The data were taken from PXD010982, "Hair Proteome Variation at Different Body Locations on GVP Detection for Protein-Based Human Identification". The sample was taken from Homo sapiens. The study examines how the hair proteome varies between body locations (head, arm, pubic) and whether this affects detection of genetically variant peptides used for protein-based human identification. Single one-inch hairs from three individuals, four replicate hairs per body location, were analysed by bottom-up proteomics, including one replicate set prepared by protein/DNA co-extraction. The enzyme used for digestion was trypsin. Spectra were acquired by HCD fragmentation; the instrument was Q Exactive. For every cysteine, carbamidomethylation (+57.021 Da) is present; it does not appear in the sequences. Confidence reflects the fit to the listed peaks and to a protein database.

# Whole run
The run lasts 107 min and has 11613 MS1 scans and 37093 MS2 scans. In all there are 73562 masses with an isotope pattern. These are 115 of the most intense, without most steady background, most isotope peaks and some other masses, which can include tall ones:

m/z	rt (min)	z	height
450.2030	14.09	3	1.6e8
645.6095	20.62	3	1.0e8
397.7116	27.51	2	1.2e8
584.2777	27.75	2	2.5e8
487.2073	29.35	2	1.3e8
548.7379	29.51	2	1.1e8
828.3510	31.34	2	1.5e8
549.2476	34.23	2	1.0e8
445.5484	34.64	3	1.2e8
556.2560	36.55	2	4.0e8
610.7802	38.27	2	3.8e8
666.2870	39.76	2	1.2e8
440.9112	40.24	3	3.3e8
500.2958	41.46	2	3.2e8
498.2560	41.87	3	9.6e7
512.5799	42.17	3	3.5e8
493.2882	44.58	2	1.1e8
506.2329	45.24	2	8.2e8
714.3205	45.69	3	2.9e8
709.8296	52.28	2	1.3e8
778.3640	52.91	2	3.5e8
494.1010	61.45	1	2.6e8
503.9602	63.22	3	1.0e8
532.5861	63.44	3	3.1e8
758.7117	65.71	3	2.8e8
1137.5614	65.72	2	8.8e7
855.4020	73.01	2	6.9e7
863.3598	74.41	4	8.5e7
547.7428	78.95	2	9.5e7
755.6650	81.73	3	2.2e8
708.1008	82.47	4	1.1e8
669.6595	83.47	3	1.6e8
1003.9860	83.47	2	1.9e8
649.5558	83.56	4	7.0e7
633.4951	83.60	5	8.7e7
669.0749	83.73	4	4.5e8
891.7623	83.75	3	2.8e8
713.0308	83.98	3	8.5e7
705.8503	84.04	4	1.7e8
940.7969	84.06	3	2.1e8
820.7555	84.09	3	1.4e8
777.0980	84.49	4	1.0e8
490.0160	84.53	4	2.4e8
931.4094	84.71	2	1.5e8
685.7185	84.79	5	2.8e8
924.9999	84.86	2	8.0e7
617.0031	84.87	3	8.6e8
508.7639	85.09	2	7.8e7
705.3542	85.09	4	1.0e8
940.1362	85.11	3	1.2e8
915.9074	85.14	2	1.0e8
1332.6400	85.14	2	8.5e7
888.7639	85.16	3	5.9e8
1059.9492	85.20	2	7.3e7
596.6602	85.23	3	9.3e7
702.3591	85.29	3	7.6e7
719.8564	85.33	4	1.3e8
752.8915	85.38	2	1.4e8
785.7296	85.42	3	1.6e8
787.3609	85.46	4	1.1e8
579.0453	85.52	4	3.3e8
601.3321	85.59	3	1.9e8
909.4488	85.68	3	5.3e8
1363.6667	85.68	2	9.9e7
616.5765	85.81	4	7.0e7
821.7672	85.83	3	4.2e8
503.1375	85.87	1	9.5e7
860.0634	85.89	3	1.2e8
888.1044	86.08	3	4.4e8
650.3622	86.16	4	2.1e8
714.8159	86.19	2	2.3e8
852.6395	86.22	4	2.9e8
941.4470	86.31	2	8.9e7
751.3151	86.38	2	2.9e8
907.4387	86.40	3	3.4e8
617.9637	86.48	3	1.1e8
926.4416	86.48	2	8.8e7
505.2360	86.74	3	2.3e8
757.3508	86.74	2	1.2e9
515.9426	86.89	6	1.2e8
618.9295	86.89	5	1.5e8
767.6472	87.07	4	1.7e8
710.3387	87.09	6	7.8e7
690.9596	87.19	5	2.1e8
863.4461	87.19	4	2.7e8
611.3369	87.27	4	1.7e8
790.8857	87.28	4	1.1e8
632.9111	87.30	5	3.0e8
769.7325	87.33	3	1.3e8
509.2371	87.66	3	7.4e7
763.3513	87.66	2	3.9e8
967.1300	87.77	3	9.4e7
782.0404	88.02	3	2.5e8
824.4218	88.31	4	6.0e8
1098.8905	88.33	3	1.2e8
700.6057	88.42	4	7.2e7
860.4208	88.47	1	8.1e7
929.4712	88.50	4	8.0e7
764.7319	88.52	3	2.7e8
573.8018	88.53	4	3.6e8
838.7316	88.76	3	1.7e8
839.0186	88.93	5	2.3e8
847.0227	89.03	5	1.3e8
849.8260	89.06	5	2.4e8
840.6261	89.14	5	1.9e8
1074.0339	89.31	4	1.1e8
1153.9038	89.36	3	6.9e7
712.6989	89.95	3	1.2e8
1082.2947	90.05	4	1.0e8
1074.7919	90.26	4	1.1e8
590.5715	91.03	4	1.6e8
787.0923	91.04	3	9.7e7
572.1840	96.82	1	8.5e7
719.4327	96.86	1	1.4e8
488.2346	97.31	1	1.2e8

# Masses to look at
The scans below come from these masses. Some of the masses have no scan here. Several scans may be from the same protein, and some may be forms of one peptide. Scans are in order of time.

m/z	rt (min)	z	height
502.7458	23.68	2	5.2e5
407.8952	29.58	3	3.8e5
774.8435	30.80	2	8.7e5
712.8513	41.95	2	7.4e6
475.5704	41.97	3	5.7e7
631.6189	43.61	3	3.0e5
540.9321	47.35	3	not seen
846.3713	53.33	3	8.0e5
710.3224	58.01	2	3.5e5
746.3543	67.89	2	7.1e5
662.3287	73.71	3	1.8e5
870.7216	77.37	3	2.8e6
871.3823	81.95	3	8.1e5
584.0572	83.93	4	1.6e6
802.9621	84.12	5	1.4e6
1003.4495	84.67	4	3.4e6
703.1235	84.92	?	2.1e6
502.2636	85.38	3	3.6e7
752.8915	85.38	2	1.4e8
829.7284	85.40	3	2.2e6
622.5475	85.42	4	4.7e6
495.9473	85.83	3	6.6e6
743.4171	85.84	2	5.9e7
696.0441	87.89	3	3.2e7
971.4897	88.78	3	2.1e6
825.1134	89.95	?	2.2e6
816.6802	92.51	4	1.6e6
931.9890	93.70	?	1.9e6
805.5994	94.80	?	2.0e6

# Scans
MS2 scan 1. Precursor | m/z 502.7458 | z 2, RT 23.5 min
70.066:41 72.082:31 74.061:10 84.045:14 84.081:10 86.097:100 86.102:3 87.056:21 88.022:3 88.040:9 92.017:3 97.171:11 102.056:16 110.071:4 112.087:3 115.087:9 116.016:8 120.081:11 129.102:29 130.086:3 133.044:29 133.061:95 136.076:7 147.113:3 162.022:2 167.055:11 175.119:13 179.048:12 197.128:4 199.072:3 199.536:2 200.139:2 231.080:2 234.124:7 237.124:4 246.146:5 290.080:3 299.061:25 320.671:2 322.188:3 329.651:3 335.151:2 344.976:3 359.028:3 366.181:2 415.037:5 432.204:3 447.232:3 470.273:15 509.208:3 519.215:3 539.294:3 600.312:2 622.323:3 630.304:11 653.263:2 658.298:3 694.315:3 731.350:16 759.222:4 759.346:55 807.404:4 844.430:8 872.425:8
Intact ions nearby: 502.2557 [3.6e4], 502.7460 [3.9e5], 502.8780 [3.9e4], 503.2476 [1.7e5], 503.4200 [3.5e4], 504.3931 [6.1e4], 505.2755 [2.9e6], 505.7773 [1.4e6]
Top candidate: ARLECEIN (0.90)
Peak assignments: y1 (133.061), y2 (246.146), b4 (470.273), b5 (630.304), b6 (759.346), b7 (872.425), a6 (731.350), a7 (844.430), imm. E-H2O (84.045), imm. L/I (86.097), imm. N (87.056), imm. E (102.056), imm. R-NH3 (112.087), imm. C(cam) (133.044)

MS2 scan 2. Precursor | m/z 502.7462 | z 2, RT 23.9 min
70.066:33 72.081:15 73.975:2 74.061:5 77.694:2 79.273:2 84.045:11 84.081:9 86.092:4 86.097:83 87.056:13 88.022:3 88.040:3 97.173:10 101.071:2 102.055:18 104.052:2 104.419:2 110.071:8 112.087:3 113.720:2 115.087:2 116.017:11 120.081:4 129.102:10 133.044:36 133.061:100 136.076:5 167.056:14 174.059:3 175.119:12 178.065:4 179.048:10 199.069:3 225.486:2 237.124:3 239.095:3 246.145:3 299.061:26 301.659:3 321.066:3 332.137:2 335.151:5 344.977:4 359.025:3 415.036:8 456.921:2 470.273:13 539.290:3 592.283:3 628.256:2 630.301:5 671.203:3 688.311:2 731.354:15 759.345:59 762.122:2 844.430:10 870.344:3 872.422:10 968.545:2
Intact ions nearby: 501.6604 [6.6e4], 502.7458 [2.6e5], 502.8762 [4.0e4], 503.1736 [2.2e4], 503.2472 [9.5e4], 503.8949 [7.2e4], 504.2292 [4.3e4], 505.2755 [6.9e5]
Same precursor as scan 1 and at about the same time. Recurring here: that scan's b4, b5, b6, b7, y1 and y2.
Top candidate: ARLECEIN (0.90)
Peak assignments: y1 (133.061), y2 (246.145), b4 (470.273), b5 (630.301), b6 (759.345), b7 (872.422), a6 (731.354), a7 (844.430), imm. E-H2O (84.045), imm. L/I (86.097), imm. N (87.056), imm. E (102.055), imm. R-NH3 (112.087), imm. C(cam) (133.044)

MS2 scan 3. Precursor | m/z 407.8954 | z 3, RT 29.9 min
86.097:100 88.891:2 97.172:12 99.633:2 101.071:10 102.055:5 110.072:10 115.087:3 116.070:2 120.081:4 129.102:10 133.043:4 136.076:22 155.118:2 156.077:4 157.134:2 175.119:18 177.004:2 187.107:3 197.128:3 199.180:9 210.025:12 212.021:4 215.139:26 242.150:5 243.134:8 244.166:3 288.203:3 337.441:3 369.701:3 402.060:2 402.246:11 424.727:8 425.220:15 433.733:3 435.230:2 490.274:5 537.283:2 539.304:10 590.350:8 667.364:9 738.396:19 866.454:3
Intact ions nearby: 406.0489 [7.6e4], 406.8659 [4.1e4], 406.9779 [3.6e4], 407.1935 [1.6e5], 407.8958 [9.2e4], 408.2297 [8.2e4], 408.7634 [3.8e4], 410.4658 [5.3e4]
Top candidate: IELQAQHNLR (0.99)
Peak assignments: y1 (175.119), y2 (288.203), y3 (402.246), y4 (539.304), y5 (667.364), y6 (738.396), y6^2+ (369.701), y7 (866.454), y7^2+ (433.733), y8^2+ (490.274), b2 (243.134), y7-NH3^2+ (425.220), a2 (215.139), internal LQ (242.150), imm. L/I (86.097), imm. Q (101.071), imm. E (102.055), imm. H (110.072)

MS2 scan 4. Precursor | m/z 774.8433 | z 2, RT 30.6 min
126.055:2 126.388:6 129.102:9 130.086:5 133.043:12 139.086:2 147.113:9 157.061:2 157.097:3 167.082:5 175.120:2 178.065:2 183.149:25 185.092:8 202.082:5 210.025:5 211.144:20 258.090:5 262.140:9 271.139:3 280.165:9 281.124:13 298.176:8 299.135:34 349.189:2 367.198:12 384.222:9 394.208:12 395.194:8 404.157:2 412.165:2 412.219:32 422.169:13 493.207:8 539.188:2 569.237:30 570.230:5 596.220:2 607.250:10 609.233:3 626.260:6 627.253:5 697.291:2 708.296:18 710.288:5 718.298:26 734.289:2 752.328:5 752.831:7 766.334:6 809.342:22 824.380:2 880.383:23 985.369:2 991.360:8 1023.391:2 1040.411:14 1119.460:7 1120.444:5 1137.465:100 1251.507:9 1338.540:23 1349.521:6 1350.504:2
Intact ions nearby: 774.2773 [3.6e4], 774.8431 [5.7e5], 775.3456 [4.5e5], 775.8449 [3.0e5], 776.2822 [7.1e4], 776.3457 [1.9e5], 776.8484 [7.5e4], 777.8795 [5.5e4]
Top candidate: LPSNPCATTNACDK (0.99)
Peak assignments: y1 (147.113), y2 (262.140), y3 (422.169), y4 (493.207), y5 (607.250), y6 (708.296), y7 (809.342), y8 (880.383), y9 (1040.411), y10 (1137.465), y10^2+ (569.237), y11 (1251.507), y11^2+ (626.260), y12 (1338.540), y13^2+ (718.298), b2 (211.144), b3 (298.176), b4 (412.219), y1-H2O (129.102), y1-NH3 (130.086), y3-H2O (404.157), y9-NH3 (1023.391), y10-H2O (1119.460), y10-NH3 (1120.444), b3-H2O (280.165), b4-H2O (394.208), b4-NH3 (395.194), a2 (183.149), a4 (384.222), parent-NH3^2+ (766.334), internal PS-CO (157.097), internal PS-H2O (167.082), internal PS (185.092), internal SN (202.082), internal PC (258.090), internal PSN-H2O (281.124), internal PSN (299.135), internal PSNPCA (627.253), imm. C(cam) (133.043)

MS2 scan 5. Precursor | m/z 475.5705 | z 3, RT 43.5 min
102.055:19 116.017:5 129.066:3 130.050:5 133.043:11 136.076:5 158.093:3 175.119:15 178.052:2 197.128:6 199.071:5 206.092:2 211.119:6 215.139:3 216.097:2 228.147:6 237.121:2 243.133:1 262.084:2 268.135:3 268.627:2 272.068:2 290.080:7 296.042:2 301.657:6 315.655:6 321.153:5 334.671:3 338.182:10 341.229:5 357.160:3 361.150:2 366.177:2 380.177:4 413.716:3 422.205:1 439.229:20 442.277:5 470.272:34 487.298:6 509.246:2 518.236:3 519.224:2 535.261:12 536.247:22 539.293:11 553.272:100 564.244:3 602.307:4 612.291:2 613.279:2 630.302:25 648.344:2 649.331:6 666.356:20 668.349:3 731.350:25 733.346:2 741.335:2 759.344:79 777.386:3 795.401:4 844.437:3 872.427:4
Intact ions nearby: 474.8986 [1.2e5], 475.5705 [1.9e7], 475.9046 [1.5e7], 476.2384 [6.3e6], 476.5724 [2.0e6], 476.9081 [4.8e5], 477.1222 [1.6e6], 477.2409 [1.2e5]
Relative to scan 2, this peptide measures about 420.21 Da heavier. The peaks in common include scan 2's b4, b5, b6 and b7. Shifted by that mass: scan 2's y1 to 553.272 (y4 here), y2 to 666.356 (y5 here).
Top candidate: ARLECEINTYR (0.99)
Peak assignments: y1 (175.119), y2 (338.182), y3 (439.229), y4 (553.272), y5 (666.356), y6 (795.401), b2 (228.147), b3 (341.229), b4 (470.272), b5 (630.302), b5^2+ (315.655), b6 (759.344), b6^2+ (380.177), b7 (872.427), y1-NH3 (158.093), y2-NH3 (321.153), y3-NH3 (422.205), y4-H2O (535.261), y4-NH3 (536.247), y4-H2O^2+ (268.135), y4-NH3^2+ (268.627), y5-H2O (648.344), y5-NH3 (649.331), y6-H2O (777.386), b2-NH3 (211.119), b5-H2O (612.291), b5-NH3 (613.279), b6-H2O (741.335), a4 (442.277), a5 (602.307), a6 (731.350), a7 (844.437), internal LE-CO (215.139), internal NT (216.097), internal LE (243.133), internal EC-CO (262.084), internal EC-H2O (272.068), internal EC (290.080), imm. E (102.055), imm. C(cam) (133.043), imm. Y (136.076)

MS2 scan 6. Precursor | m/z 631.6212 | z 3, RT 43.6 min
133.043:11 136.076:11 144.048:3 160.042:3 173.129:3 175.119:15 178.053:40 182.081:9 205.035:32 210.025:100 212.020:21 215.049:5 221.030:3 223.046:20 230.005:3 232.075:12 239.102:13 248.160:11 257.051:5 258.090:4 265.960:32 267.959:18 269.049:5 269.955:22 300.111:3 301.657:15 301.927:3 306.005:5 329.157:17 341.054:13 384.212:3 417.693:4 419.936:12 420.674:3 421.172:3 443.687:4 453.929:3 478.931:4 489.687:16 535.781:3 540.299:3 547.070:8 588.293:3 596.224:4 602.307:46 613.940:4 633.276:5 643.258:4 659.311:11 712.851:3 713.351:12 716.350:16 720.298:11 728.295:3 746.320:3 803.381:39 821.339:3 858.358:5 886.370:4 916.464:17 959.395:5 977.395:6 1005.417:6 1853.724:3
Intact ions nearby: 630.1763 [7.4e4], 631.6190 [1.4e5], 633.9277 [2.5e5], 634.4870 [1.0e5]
Top candidate: ACDKSTGPCISNPCGLR (0.90)
Peak assignments: y1 (175.119), y5 (602.307), y5^2+ (301.657), y6 (716.350), y7 (803.381), y8 (916.464), b2 (232.075), b7 (720.298), imm. C(cam) (133.043)

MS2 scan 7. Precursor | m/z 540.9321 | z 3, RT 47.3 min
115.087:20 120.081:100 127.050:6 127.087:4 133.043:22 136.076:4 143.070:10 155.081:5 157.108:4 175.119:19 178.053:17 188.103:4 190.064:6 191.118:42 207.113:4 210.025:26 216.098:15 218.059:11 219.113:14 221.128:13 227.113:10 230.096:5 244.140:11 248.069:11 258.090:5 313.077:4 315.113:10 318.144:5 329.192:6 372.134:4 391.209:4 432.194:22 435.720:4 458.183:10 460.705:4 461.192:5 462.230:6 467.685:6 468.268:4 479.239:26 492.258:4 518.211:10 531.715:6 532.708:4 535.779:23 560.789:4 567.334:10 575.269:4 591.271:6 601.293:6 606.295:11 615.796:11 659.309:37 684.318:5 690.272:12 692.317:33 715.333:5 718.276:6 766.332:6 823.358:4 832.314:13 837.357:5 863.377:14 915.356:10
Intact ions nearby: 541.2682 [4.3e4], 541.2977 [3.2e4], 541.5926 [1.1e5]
Top candidate: RDSLENTLTESEAR (0.90)
Peak assignments: y1 (175.119), y3^2+ (188.103), y4 (462.230), y5 (591.271), y6 (692.317), y10^2+ (575.269), b5 (601.293), b6 (715.333), y1-H2O (157.108), a2 (244.140)

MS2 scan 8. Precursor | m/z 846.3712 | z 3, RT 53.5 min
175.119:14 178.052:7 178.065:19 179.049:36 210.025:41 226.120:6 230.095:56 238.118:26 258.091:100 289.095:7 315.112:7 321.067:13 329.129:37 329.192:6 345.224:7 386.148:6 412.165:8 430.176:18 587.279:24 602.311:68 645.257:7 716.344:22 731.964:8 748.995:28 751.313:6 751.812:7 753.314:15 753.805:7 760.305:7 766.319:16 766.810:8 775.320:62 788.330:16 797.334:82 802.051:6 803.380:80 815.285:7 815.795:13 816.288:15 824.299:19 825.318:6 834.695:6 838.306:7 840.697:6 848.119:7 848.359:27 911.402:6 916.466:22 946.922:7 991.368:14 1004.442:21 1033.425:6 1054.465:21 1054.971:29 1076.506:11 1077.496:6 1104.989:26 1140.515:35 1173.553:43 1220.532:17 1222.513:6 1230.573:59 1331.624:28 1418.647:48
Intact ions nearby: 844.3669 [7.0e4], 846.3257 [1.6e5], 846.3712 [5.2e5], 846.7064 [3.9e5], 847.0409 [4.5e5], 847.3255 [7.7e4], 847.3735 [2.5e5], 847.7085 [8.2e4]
Against scan 6, the neutral mass is about 644.25 Da heavier. Recurring here: that scan's y1, y5, y6, y7 and y8.
Top candidate: PCATTNACDKSTGPCISNPCGLR (0.99)
Peak assignments: y1 (175.119), y3 (345.224), y5 (602.311), y6 (716.344), y7 (803.380), y8 (916.466), y9 (1076.506), y10 (1173.553), y10^2+ (587.279), y11 (1230.573), y12 (1331.624), y13 (1418.647), y16^2+ (911.402), y17^2+ (946.922), y19^2+ (1054.465), y20^2+ (1104.989), y21^2+ (1140.515), y22^2+ (1220.532), b2 (258.091), b3 (329.129), b4 (430.176), b6 (645.257), b9 (991.368), b4-H2O (412.165), a2 (230.095), parent-NH3^3+ (840.697), internal GPC (315.112), y19^2+ M+1 (1054.971)

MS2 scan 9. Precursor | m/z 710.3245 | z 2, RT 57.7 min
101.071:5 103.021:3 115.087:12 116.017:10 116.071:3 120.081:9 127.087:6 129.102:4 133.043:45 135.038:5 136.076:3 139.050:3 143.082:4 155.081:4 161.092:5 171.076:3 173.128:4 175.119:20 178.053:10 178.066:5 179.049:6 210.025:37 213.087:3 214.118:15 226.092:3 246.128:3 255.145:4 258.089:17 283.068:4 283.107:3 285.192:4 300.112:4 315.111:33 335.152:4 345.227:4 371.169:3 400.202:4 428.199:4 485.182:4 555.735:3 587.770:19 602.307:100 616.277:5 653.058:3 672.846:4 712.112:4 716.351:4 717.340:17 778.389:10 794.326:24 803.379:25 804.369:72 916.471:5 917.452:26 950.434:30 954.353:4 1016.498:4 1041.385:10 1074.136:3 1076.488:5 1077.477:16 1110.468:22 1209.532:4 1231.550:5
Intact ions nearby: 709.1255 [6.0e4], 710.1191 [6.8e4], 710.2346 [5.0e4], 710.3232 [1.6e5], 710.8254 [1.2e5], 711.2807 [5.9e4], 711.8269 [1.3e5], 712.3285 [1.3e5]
Against scan 8, the neutral mass is about 1117.46 Da lighter. The peaks in common include scan 8's y1, y3 and y5.
Top candidate: STGPCISN[+0.9840]PCGLR (0.98)
Peak assignments: y1 (175.119), y3 (345.227), y5 (602.307), y6 (717.340), y7 (804.369), y8 (917.452), y9 (1077.477), y10^2+ (587.770), y11 (1231.550), b6 (616.277), b2-H2O (171.076), b5-H2O (485.182), a2 (161.092), internal GPC (315.111), internal GPCI (428.199), imm. C(cam) (133.043)

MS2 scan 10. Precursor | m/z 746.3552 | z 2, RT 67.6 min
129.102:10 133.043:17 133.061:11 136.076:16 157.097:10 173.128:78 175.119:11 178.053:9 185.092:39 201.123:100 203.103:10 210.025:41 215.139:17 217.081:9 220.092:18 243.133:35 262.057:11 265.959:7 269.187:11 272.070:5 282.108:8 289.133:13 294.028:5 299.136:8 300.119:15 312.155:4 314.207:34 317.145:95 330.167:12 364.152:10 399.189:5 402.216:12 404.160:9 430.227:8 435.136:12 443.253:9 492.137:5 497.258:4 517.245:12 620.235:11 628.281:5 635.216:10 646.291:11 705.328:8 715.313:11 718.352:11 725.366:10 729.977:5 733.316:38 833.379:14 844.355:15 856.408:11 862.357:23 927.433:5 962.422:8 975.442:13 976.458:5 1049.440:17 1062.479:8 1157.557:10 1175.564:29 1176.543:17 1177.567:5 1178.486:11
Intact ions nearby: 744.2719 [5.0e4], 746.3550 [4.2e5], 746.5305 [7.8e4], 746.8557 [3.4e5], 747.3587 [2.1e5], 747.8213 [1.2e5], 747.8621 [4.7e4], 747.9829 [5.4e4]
Top candidate: SLLESEDCKLPSN (0.99)
Peak assignments: y1 (133.061), y2 (220.092), y3 (317.145), y4 (430.227), y6 (718.352), y7 (833.379), y8 (962.422), y9 (1049.440), y10 (1178.486), y11^2+ (646.291), b2 (201.123), b3 (314.207), b4 (443.253), b9 (1062.479), b10 (1175.564), y3-H2O (299.136), y3-NH3 (300.119), b10-H2O (1157.557), a2 (173.128), internal PS-CO (157.097), internal PS (185.092), internal LE-CO (215.139), internal ES (217.081), internal LE (243.133), internal CK (289.133), internal LES-H2O (312.155), internal LES (330.167), internal CKL (402.216), internal DCK (404.160), internal SEDC (492.137), internal DCKL (517.245), imm. C(cam) (133.043)

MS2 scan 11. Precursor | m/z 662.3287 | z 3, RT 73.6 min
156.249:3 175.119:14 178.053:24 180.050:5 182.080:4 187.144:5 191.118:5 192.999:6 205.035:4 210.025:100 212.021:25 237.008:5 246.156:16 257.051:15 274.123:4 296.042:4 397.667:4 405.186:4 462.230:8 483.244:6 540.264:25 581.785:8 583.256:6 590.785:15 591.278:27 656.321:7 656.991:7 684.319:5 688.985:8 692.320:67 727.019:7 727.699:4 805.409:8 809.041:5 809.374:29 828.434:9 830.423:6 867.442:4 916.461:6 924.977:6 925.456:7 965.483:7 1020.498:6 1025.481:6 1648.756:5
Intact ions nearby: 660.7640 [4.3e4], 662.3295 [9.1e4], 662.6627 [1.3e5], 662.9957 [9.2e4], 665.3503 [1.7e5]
Against scan 7, this peptide measures about 364.19 Da heavier. Recurring here: scan 7's y1, y4, y5 and y6. Shifted by that mass: that scan's b5 to 965.483 (b8 here).
Top candidate: HNLRDSLENTLTESEAR (0.99)
Peak assignments: y1 (175.119), y2 (246.156), y4 (462.230), y5 (591.278), y6 (692.320), y7 (805.409), y9 (1020.498), y15^2+ (867.442), b8 (965.483), b8^2+ (483.244), b9^2+ (540.264), b10^2+ (590.785), b10-H2O^2+ (581.785), parent-H2O^3+ (656.321)

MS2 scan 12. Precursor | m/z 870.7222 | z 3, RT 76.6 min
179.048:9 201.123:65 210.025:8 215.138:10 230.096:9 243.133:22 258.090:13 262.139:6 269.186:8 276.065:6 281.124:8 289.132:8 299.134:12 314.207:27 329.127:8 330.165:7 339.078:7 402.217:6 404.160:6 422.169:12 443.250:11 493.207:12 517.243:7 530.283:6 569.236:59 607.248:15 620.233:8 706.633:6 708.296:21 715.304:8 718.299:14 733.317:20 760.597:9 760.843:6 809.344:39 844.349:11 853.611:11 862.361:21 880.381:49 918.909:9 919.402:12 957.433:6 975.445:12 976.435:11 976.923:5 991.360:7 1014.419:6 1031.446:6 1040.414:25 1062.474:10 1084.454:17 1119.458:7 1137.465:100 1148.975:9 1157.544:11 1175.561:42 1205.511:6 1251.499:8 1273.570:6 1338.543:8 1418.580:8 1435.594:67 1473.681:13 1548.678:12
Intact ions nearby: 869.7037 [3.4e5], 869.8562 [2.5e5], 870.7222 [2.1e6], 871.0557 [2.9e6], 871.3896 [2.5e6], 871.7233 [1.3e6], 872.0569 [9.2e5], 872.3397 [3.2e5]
Against scan 4, this peptide measures about 1061.47 Da heavier. Recurring here: that scan's y7, y8, y9, y10, y10^2+, y11, y12 and y13^2+. Moved by the same mass: scan 4's b4 to 1473.681 (b13 here).
Top candidate: SLLESEDCKLPSNPCATTNACDK (0.99)
Peak assignments: y2 (262.139), y3 (422.169), y4 (493.207), y5 (607.248), y6 (708.296), y7 (809.344), y8 (880.381), y9 (1040.414), y10 (1137.465), y10^2+ (569.236), y11 (1251.499), y12 (1338.543), y13 (1435.594), y13^2+ (718.299), y14 (1548.678), y16^2+ (918.909), y19^2+ (1084.454), y20^2+ (1148.975), y21^2+ (1205.511), b2 (201.123), b3 (314.207), b4 (443.250), b5 (530.283), b9 (1062.474), b10 (1175.561), b13 (1473.681), y3-H2O (404.160), y10-H2O (1119.458), b10-H2O (1157.544), internal LE-CO (215.138), internal PC-CO (230.096), internal LE (243.133), internal PC (258.090), internal DC (276.065), internal PSN-H2O (281.124), internal CK (289.132), internal PSN (299.134), internal PCA (329.127), internal LES (330.165), internal CKL (402.217), internal DCKL (517.243)

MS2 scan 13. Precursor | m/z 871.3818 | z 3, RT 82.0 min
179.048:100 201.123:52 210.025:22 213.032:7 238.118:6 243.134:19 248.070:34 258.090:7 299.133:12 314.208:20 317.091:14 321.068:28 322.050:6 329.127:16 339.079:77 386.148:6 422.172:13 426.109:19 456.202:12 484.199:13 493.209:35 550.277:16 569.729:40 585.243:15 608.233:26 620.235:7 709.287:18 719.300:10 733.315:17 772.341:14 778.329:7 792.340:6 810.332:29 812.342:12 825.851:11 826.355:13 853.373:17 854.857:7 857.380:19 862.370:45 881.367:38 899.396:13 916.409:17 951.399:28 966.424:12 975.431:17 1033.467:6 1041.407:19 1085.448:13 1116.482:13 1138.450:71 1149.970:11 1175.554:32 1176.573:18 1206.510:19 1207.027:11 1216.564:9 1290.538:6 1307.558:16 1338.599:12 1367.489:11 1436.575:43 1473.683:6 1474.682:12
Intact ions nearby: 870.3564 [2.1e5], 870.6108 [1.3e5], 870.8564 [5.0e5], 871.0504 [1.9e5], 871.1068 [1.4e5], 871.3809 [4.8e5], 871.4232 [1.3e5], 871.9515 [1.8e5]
Top candidate: SLLESEDCKLPSNPCATTN[+0.9840]ACDK picked at isotope +1 (0.45); SLLESEDCKLPSN[+0.9840]PCATTN[+0.9840]ACDK (0.30)
A deamidated peptide is hard to tell from a heavier isotope of the unmodified one.
Peak assignments (best match): y3 (422.172), y4 (493.209), y5 (608.233), y6 (709.287), y7 (810.332), y8 (881.367), y9 (1041.407), y10 (1138.450), y10^2+ (569.729), y13 (1436.575), b2 (201.123), b3 (314.208), b10 (1175.554), b13 (1473.683), b15-NH3^2+ (857.380), internal PSN (299.133), internal PCA (329.127), b13 M+1 (1474.682)

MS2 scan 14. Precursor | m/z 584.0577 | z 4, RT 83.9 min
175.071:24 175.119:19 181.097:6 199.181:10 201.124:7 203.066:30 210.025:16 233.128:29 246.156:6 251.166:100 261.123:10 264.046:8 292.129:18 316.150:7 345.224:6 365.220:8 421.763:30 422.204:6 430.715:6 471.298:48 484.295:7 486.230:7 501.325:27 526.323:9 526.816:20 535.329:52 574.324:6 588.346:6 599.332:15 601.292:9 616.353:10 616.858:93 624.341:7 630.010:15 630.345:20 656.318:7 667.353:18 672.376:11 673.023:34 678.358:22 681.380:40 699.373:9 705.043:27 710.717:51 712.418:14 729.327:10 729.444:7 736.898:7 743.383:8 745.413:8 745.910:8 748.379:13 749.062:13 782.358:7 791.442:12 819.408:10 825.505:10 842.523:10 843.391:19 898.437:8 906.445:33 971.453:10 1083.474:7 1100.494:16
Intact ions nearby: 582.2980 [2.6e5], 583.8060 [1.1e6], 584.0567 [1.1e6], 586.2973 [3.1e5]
Top candidate: SDLERQNQEYQVLLDVRAR picked at isotope +1 (0.99)
Peak assignments: y1 (175.119), y2 (246.156), y4 (501.325), y4^2+ (251.166), y5 (616.353), y6^2+ (365.220), y7 (842.523), y7^2+ (421.763), y8^2+ (471.298), y9^2+ (535.329), y10^2+ (616.858), y11^2+ (681.380), y12^2+ (745.413), y15^3+ (630.010), y16^3+ (673.023), y17^3+ (710.717), y18^3+ (749.062), b2 (203.066), b3 (316.150), b5 (601.292), b7 (843.391), b7^2+ (422.204), b8 (971.453), b8^2+ (486.230), b9 (1100.494), y4-NH3 (484.295), y9-H2O^2+ (526.323), y9-NH3^2+ (526.816), y11-H2O^2+ (672.376), y12-NH3^2+ (736.898), b9-NH3 (1083.474), a2 (175.071), internal YQ (292.129), y15^3+ M+1 (630.345), y12^2+ M+1 (745.910)

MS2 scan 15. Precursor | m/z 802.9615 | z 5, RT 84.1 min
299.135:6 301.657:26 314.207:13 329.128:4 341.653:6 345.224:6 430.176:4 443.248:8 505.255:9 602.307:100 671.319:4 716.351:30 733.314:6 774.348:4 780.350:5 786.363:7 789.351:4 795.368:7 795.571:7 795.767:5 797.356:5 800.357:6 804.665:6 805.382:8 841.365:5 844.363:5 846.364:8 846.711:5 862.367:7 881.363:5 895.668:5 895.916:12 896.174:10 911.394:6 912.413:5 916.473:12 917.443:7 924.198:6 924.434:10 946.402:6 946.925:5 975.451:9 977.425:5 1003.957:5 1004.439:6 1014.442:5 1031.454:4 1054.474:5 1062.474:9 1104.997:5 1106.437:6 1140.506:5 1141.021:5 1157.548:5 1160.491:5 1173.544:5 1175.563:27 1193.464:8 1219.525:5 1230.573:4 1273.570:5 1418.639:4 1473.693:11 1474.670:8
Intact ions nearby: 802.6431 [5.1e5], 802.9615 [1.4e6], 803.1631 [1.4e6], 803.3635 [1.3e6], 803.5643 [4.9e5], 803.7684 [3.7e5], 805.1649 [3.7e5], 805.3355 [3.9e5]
Top candidate: SLLESEDCKLPSNPCATTNACDKSTGPCISNPCGLR picked at isotope +1 (0.75); SLLESEDCKLPSN[+0.9840]PCATTNACDKSTGPCISNPCGLR (0.20)
A deamidated peptide is hard to tell from a heavier isotope of the unmodified one.
Peak assignments (best match): y3 (345.224), y4 (505.255), y5 (602.307), y5^2+ (301.657), y6 (716.351), y8 (916.473), y10 (1173.544), y11 (1230.573), y13 (1418.639), y16^2+ (911.394), y17^2+ (946.925), y18^2+ (1003.957), y19^2+ (1054.474), y20^2+ (1104.997), y21^2+ (1140.506), y23^3+ (846.364), y27^2+ (1474.670), b3 (314.207), b4 (443.248), b7 (774.348), b9 (1062.474), b10 (1175.563), b13 (1473.693), b26^3+ (946.402), y7-NH3 (786.363), b10-H2O (1157.548), b12-H2O^2+ (671.319), internal PSN (299.135), internal PCA (329.128), internal PCAT (430.176)

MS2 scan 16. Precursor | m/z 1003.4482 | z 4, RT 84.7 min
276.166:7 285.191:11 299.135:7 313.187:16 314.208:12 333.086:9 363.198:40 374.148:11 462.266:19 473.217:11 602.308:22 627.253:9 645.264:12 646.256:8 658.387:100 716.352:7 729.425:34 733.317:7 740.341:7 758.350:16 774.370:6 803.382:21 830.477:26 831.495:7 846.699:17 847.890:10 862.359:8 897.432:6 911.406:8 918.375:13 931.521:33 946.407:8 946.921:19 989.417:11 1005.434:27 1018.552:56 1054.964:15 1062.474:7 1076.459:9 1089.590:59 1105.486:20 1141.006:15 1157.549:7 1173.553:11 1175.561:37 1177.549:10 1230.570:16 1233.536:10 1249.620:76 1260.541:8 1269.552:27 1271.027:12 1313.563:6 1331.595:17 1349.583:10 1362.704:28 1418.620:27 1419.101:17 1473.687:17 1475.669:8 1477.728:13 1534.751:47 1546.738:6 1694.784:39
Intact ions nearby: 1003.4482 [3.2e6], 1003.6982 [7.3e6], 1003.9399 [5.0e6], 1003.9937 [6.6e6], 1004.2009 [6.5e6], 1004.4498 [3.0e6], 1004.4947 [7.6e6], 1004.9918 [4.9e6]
Relative to scan 12, this peptide measures about 1400.62 Da heavier. Shared peaks include scan 12's b3, b9, b10 and b13. Shifted by that mass, divided by the ion's charge: that scan's y10^2+ to 1269.552 (y23^2+ here), y13^2+ to 1418.620 (y26^2+ here).
Top candidate: SLLESEDCKLPSNPCATTN[+0.9840]ACDKSTGPCISNPCGLR (0.90)
Peak assignments: y5 (602.308), y6 (716.352), y7 (803.382), y10 (1173.553), y11 (1230.570), y14 (1546.738), y16^2+ (911.406), y17^2+ (946.921), y19^2+ (1054.964), y20^2+ (1105.486), y21^2+ (1141.006), y23^2+ (1269.552), y23^3+ (846.699), y26^2+ (1418.620), b3 (314.208), b9 (1062.474), b10 (1175.561), b13 (1473.687), y23-H2O^2+ (1260.541), b10-H2O (1157.549), internal PSN (299.135), internal PSNPCA (627.253)

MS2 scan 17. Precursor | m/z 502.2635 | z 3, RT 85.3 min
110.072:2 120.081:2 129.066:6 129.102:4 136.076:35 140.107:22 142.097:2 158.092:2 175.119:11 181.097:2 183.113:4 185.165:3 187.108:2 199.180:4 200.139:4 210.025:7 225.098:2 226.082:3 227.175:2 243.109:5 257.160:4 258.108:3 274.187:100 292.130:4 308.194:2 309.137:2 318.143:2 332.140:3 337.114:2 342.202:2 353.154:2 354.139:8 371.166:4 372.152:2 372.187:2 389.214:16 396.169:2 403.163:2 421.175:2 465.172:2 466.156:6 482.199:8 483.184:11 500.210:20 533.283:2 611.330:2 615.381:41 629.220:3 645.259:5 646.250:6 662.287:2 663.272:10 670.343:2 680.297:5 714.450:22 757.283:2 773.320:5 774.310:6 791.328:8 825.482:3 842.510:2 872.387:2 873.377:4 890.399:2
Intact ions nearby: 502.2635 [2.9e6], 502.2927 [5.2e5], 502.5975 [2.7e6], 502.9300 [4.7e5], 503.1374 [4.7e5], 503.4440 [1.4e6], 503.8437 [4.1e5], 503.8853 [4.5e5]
Top candidate: QNQEYQVLLDVR (0.99)
Peak assignments: y1 (175.119), y2 (274.187), y3 (389.214), y5 (615.381), y5^2+ (308.194), y6 (714.450), y7 (842.510), b2 (243.109), b3 (371.166), b4 (500.210), b5 (663.272), b6 (791.328), b7 (890.399), y1-NH3 (158.092), y2-NH3 (257.160), y3-NH3 (372.187), y7-NH3 (825.482), b2-H2O (225.098), b2-NH3 (226.082), b3-H2O (353.154), b3-NH3 (354.139), b4-H2O (482.199), b4-NH3 (483.184), b5-H2O (645.259), b5-NH3 (646.250), b6-H2O (773.320), b6-NH3 (774.310), b7-H2O (872.387), b7-NH3 (873.377), internal LL-CO (199.180), internal LL (227.175), internal QE (258.108), internal YQ (292.130), internal LLD (342.202), internal NQE (372.152), imm. Y (136.076)

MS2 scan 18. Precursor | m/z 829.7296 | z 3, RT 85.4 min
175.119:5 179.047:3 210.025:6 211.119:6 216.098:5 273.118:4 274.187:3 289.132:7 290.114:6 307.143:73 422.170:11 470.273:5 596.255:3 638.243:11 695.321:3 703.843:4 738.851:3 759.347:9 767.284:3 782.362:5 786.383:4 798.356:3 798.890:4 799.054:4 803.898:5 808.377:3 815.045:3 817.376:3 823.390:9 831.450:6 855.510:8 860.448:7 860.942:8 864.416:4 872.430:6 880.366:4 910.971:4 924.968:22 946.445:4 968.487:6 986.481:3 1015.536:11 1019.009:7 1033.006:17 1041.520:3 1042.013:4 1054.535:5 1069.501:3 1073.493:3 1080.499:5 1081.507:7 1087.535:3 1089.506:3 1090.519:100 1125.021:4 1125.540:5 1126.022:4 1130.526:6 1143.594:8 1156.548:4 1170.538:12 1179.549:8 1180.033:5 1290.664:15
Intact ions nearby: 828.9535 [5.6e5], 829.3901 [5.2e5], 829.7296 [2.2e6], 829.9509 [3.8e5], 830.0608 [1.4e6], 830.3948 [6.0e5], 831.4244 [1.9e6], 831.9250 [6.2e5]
Top candidate: ARLECEINTYRSLLESEDCK picked at isotope +1 (0.99)
Peak assignments: y2 (307.143), y3 (422.170), y5 (638.243), y6 (767.284), y7 (880.366), y9 (1080.499), y14^2+ (864.416), y17^2+ (1073.493), b4 (470.273), b6 (759.347), b7 (872.430), b8 (986.481), b9 (1087.535), b11^2+ (703.843), b13^2+ (803.898), b14^2+ (860.448), b15^2+ (924.968), b16^2+ (968.487), b17^2+ (1033.006), b18^2+ (1090.519), b19^2+ (1170.538), y2-H2O (289.132), y2-NH3 (290.114), b2-NH3 (211.119), b9-H2O (1069.501), b11-NH3^2+ (695.321), b12-NH3^2+ (738.851), b18-H2O^2+ (1081.507), parent-H2O^3+ (823.390), internal NT (216.098), b14^2+ M+1 (860.942)

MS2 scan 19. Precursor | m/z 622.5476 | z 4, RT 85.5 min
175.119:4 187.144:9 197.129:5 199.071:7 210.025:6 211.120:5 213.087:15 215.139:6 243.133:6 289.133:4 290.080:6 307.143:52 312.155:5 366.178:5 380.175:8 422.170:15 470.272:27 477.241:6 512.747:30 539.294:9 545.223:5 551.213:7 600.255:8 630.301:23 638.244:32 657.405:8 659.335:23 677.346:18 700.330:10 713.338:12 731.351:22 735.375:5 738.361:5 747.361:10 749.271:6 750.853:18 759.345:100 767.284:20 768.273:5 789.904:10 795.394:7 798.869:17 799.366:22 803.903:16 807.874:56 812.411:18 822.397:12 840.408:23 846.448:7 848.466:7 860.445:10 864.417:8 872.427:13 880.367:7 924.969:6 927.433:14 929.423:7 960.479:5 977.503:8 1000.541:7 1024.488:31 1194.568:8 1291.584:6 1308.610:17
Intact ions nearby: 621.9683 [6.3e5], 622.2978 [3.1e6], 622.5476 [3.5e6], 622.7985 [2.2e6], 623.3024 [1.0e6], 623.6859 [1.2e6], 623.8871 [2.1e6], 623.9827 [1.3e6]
Top candidate: ARLECEINTYRSLLESEDCK picked at isotope +1 (0.99)
Peak assignments: y2 (307.143), y3 (422.170), y4 (551.213), y5 (638.244), y6 (767.284), y7 (880.367), y11^2+ (700.330), y12^2+ (750.853), y13^2+ (807.874), y14^2+ (864.417), b4 (470.272), b5 (630.301), b6 (759.345), b6^2+ (380.175), b7 (872.427), b12^2+ (747.361), b13^2+ (803.903), b14^2+ (860.445), b15^2+ (924.969), y2-H2O (289.133), y6-H2O (749.271), y13-H2O^2+ (798.869), y13-NH3^2+ (799.366), b2-NH3 (211.120), b12-H2O^2+ (738.361), b13-NH3^2+ (795.394), b17-NH3^2+ (1024.488), a6 (731.351), internal LE-CO (215.139), internal LE (243.133), internal EC (290.080)

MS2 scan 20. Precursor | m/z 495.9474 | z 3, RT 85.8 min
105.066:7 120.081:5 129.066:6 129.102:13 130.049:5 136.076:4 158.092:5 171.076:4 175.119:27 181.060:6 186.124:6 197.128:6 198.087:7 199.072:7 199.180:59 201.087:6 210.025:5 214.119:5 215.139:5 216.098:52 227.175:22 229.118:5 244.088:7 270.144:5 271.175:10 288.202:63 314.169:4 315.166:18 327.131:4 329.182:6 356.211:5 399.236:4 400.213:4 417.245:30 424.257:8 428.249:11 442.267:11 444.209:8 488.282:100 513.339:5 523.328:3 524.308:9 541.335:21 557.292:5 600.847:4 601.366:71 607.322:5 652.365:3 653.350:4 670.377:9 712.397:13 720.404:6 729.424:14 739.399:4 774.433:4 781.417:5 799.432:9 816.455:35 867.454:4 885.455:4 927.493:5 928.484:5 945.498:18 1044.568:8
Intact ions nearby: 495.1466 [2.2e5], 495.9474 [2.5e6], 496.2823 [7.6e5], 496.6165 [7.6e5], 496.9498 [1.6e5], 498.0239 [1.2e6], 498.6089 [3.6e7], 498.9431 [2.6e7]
Top candidate: LITNVESQLAEIR (0.99)
Peak assignments: y1 (175.119), y2 (288.202), y3 (417.245), y4 (488.282), y5 (601.366), y6 (729.424), y7 (816.455), y8 (945.498), y9 (1044.568), b2 (227.175), b4 (442.267), b5 (541.335), b6 (670.377), y1-NH3 (158.092), y2-NH3 (271.175), y3-H2O (399.236), y6-NH3 (712.397), y6-H2O^2+ (356.211), y7-NH3 (799.432), y8-H2O (927.493), b4-H2O (424.257), b5-H2O (523.328), b5-NH3 (524.308), b6-H2O (652.365), b6-NH3 (653.350), b7-H2O (739.399), b8-H2O (867.454), a2 (199.180), a5 (513.339), internal NV-CO (186.124), internal IT-H2O (197.128), internal TN-H2O (198.087), internal AE (201.087), internal NV (214.119), internal IT (215.139), internal TN (216.098), internal VE (229.118), internal LAE (314.169), internal TNV (315.166), internal ITN (329.182), internal ITNV (428.249), internal TNVE (444.209)

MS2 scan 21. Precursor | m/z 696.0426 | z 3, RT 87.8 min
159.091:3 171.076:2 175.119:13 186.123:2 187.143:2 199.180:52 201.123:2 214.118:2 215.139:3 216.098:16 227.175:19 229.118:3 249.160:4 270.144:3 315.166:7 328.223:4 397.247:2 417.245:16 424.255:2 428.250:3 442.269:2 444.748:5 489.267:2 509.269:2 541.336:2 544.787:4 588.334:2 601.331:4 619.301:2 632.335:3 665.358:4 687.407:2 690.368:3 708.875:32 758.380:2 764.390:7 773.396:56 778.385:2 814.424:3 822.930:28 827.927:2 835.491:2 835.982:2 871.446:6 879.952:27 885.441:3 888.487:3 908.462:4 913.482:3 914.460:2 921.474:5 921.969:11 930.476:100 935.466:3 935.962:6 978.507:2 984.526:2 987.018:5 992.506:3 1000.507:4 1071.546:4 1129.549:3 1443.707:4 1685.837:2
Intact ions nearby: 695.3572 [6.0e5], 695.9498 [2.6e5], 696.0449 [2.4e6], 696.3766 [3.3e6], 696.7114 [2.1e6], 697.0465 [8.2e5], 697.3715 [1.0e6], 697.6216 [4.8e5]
Against scan 20, the neutral mass is about 600.29 Da heavier. Recurring here: that scan's b2, b4, b5 and y1. Moved by the same mass: scan 20's y2 to 888.487 (y7 here).
Top candidate: LITNVESQLAEIRSDLER (0.99)
Peak assignments: y1 (175.119), y3 (417.245), y5 (619.301), y7 (888.487), y7^2+ (444.748), y8^2+ (509.269), y9^2+ (544.787), y10^2+ (601.331), y11^2+ (665.358), y12^2+ (708.875), y13^2+ (773.396), y14^2+ (822.930), y15^2+ (879.952), y16^2+ (930.476), y17^2+ (987.018), b2 (227.175), b3 (328.223), b4 (442.269), b5 (541.336), y6-NH3 (758.380), y8-NH3 (1000.507), y9-NH3 (1071.546), y13-H2O^2+ (764.390), y14-NH3^2+ (814.424), y16-H2O^2+ (921.474), y16-NH3^2+ (921.969), y17-NH3^2+ (978.507), b4-H2O (424.255), a2 (199.180), parent-NH3^3+ (690.368), internal NV-CO (186.123), internal IT-CO (187.143), internal VE-CO (201.123), internal NV (214.118), internal IT (215.139), internal TN (216.098), internal VE (229.118), internal TNV (315.166), internal ITNV (428.250)

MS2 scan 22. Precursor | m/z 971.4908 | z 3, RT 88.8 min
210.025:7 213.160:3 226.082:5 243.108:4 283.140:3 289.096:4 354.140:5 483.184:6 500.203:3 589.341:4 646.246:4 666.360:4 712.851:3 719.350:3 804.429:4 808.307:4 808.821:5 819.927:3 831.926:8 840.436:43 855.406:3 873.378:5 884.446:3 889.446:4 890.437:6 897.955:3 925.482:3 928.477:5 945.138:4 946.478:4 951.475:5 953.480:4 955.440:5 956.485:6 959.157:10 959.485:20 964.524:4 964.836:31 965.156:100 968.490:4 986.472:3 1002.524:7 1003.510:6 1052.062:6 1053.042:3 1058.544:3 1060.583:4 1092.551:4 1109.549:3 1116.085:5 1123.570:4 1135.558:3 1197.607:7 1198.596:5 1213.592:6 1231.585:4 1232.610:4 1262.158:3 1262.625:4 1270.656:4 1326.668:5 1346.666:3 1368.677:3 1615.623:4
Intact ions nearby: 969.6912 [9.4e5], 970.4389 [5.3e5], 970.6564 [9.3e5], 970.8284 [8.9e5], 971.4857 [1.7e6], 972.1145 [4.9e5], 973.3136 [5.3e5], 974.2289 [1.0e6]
Top candidate: QNQEYQVLLDVRARLECEINTYR picked at isotope +2 (0.99)
Peak assignments: y5 (666.360), y7 (955.440), y11^2+ (712.851), y13^2+ (840.436), y14^2+ (897.955), y17^2+ (1060.583), y20^2+ (1270.656), b2 (243.108), b4 (500.203), b10 (1231.585), b17^2+ (1058.544), b22^2+ (1368.677), y13-NH3^2+ (831.926), y14-NH3^2+ (889.446), y16-NH3^2+ (1002.524), y17-NH3^2+ (1052.062), y18-NH3^2+ (1116.085), y19-NH3^2+ (1197.607), y20-NH3^2+ (1262.158), b2-NH3 (226.082), b3-NH3 (354.140), b4-NH3 (483.184), b5-NH3 (646.246), b7-NH3 (873.378), b8-NH3 (986.472), b10-H2O (1213.592), parent-H2O^3+ (964.836), parent-NH3^3+ (965.156), internal VL (213.160)

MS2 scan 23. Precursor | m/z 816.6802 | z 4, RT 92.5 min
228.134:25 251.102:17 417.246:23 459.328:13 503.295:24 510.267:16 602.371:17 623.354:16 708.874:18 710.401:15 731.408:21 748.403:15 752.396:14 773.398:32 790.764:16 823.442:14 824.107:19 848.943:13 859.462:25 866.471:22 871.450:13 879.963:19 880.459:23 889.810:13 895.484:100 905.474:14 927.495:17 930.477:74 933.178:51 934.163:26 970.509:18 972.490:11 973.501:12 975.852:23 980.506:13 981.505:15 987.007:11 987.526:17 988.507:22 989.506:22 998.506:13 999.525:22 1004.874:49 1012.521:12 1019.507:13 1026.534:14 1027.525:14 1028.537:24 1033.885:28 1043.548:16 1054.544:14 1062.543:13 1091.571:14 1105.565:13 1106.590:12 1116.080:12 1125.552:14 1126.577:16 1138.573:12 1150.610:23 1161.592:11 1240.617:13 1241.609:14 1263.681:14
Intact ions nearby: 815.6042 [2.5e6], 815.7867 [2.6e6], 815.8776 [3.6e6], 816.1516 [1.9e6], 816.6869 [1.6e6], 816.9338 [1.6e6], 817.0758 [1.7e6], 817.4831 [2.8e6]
Top candidate: YSSQLSQVQRLITNVESQLAEIRSDLER picked at isotope +1 (0.90)
Peak assignments: y3 (417.246), y12^2+ (708.874), y13^2+ (773.398), y16^2+ (930.477), y20^3+ (790.764), y22^3+ (866.471), y23^3+ (895.484), y24^3+ (933.178), y26^3+ (1004.874), y27^3+ (1033.885), b2 (251.102), b15^2+ (859.462), y8-H2O (999.525), internal QV (228.134)

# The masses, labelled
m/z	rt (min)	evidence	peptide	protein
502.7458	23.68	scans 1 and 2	ARLECEIN	KRT33A (or a close relative)
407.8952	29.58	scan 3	IELQAQHNLR	KRT33A (or a close relative)
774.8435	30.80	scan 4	LPSNPCATTNACDK	KRT33A (or a close relative)
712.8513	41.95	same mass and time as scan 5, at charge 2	ARLECEINTYR	KRT33A (or a close relative)
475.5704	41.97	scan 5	ARLECEINTYR	KRT33A (or a close relative)
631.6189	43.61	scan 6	ACDKSTGPCISNPCGLR	KRT33A (or a close relative)
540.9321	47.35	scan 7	RDSLENTLTESEAR	KRT33A (or a close relative)
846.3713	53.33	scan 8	PCATTNACDKSTGPCISNPCGLR	KRT33A (or a close relative)
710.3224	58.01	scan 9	STGPCISN[+0.9840]PCGLR	KRT33A (or a close relative)
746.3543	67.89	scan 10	SLLESEDCKLPSN	KRT33A (or a close relative)
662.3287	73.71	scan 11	HNLRDSLENTLTESEAR	KRT33A (or a close relative)
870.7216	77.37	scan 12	SLLESEDCKLPSNPCATTNACDK	KRT33A (or a close relative)
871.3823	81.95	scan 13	SLLESEDCKLPSNPCATTN[+0.9840]ACDK picked at isotope +1 (only a guess)	KRT33A (or a close relative), if the peptide is right
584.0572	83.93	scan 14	SDLERQNQEYQVLLDVRAR picked at isotope +1	KRT33A (or a close relative)
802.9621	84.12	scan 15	SLLESEDCKLPSNPCATTNACDKSTGPCISNPCGLR picked at isotope +1 (uncertain)	KRT33A (or a close relative)
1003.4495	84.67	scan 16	SLLESEDCKLPSNPCATTN[+0.9840]ACDKSTGPCISNPCGLR	KRT33A (or a close relative)
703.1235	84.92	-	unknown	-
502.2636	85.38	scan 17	QNQEYQVLLDVR	KRT33A (or a close relative)
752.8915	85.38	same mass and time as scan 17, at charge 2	QNQEYQVLLDVR	KRT33A (or a close relative)
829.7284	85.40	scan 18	ARLECEINTYRSLLESEDCK picked at isotope +1	KRT33A (or a close relative)
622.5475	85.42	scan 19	ARLECEINTYRSLLESEDCK picked at isotope +1	KRT33A (or a close relative)
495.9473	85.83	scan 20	LITNVESQLAEIR	KRT33A (or a close relative)
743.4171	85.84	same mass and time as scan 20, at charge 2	LITNVESQLAEIR	KRT33A (or a close relative)
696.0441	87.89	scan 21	LITNVESQLAEIRSDLER	KRT33A (or a close relative)
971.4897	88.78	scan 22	QNQEYQVLLDVRARLECEINTYR picked at isotope +2	KRT33A (or a close relative)
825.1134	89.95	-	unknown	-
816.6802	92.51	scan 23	YSSQLSQVQRLITNVESQLAEIRSDLER picked at isotope +1	KRT33A (or a close relative)
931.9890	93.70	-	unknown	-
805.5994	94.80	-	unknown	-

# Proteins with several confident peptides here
- Scans 1, 2, 3, 4, 5, 6, 7, 8, 9, 10, 11, 12, 14, 15, 16, 17, 18, 19, 20, 21, 22 and 23: 19 peptides of Keratin, type I cuticular Ha3-I (KRT33A, O76009). These scans cover residues 284-393 of its 404 residues. 12 of the peptides could also come from a close relative. Scan 13 may belong here too.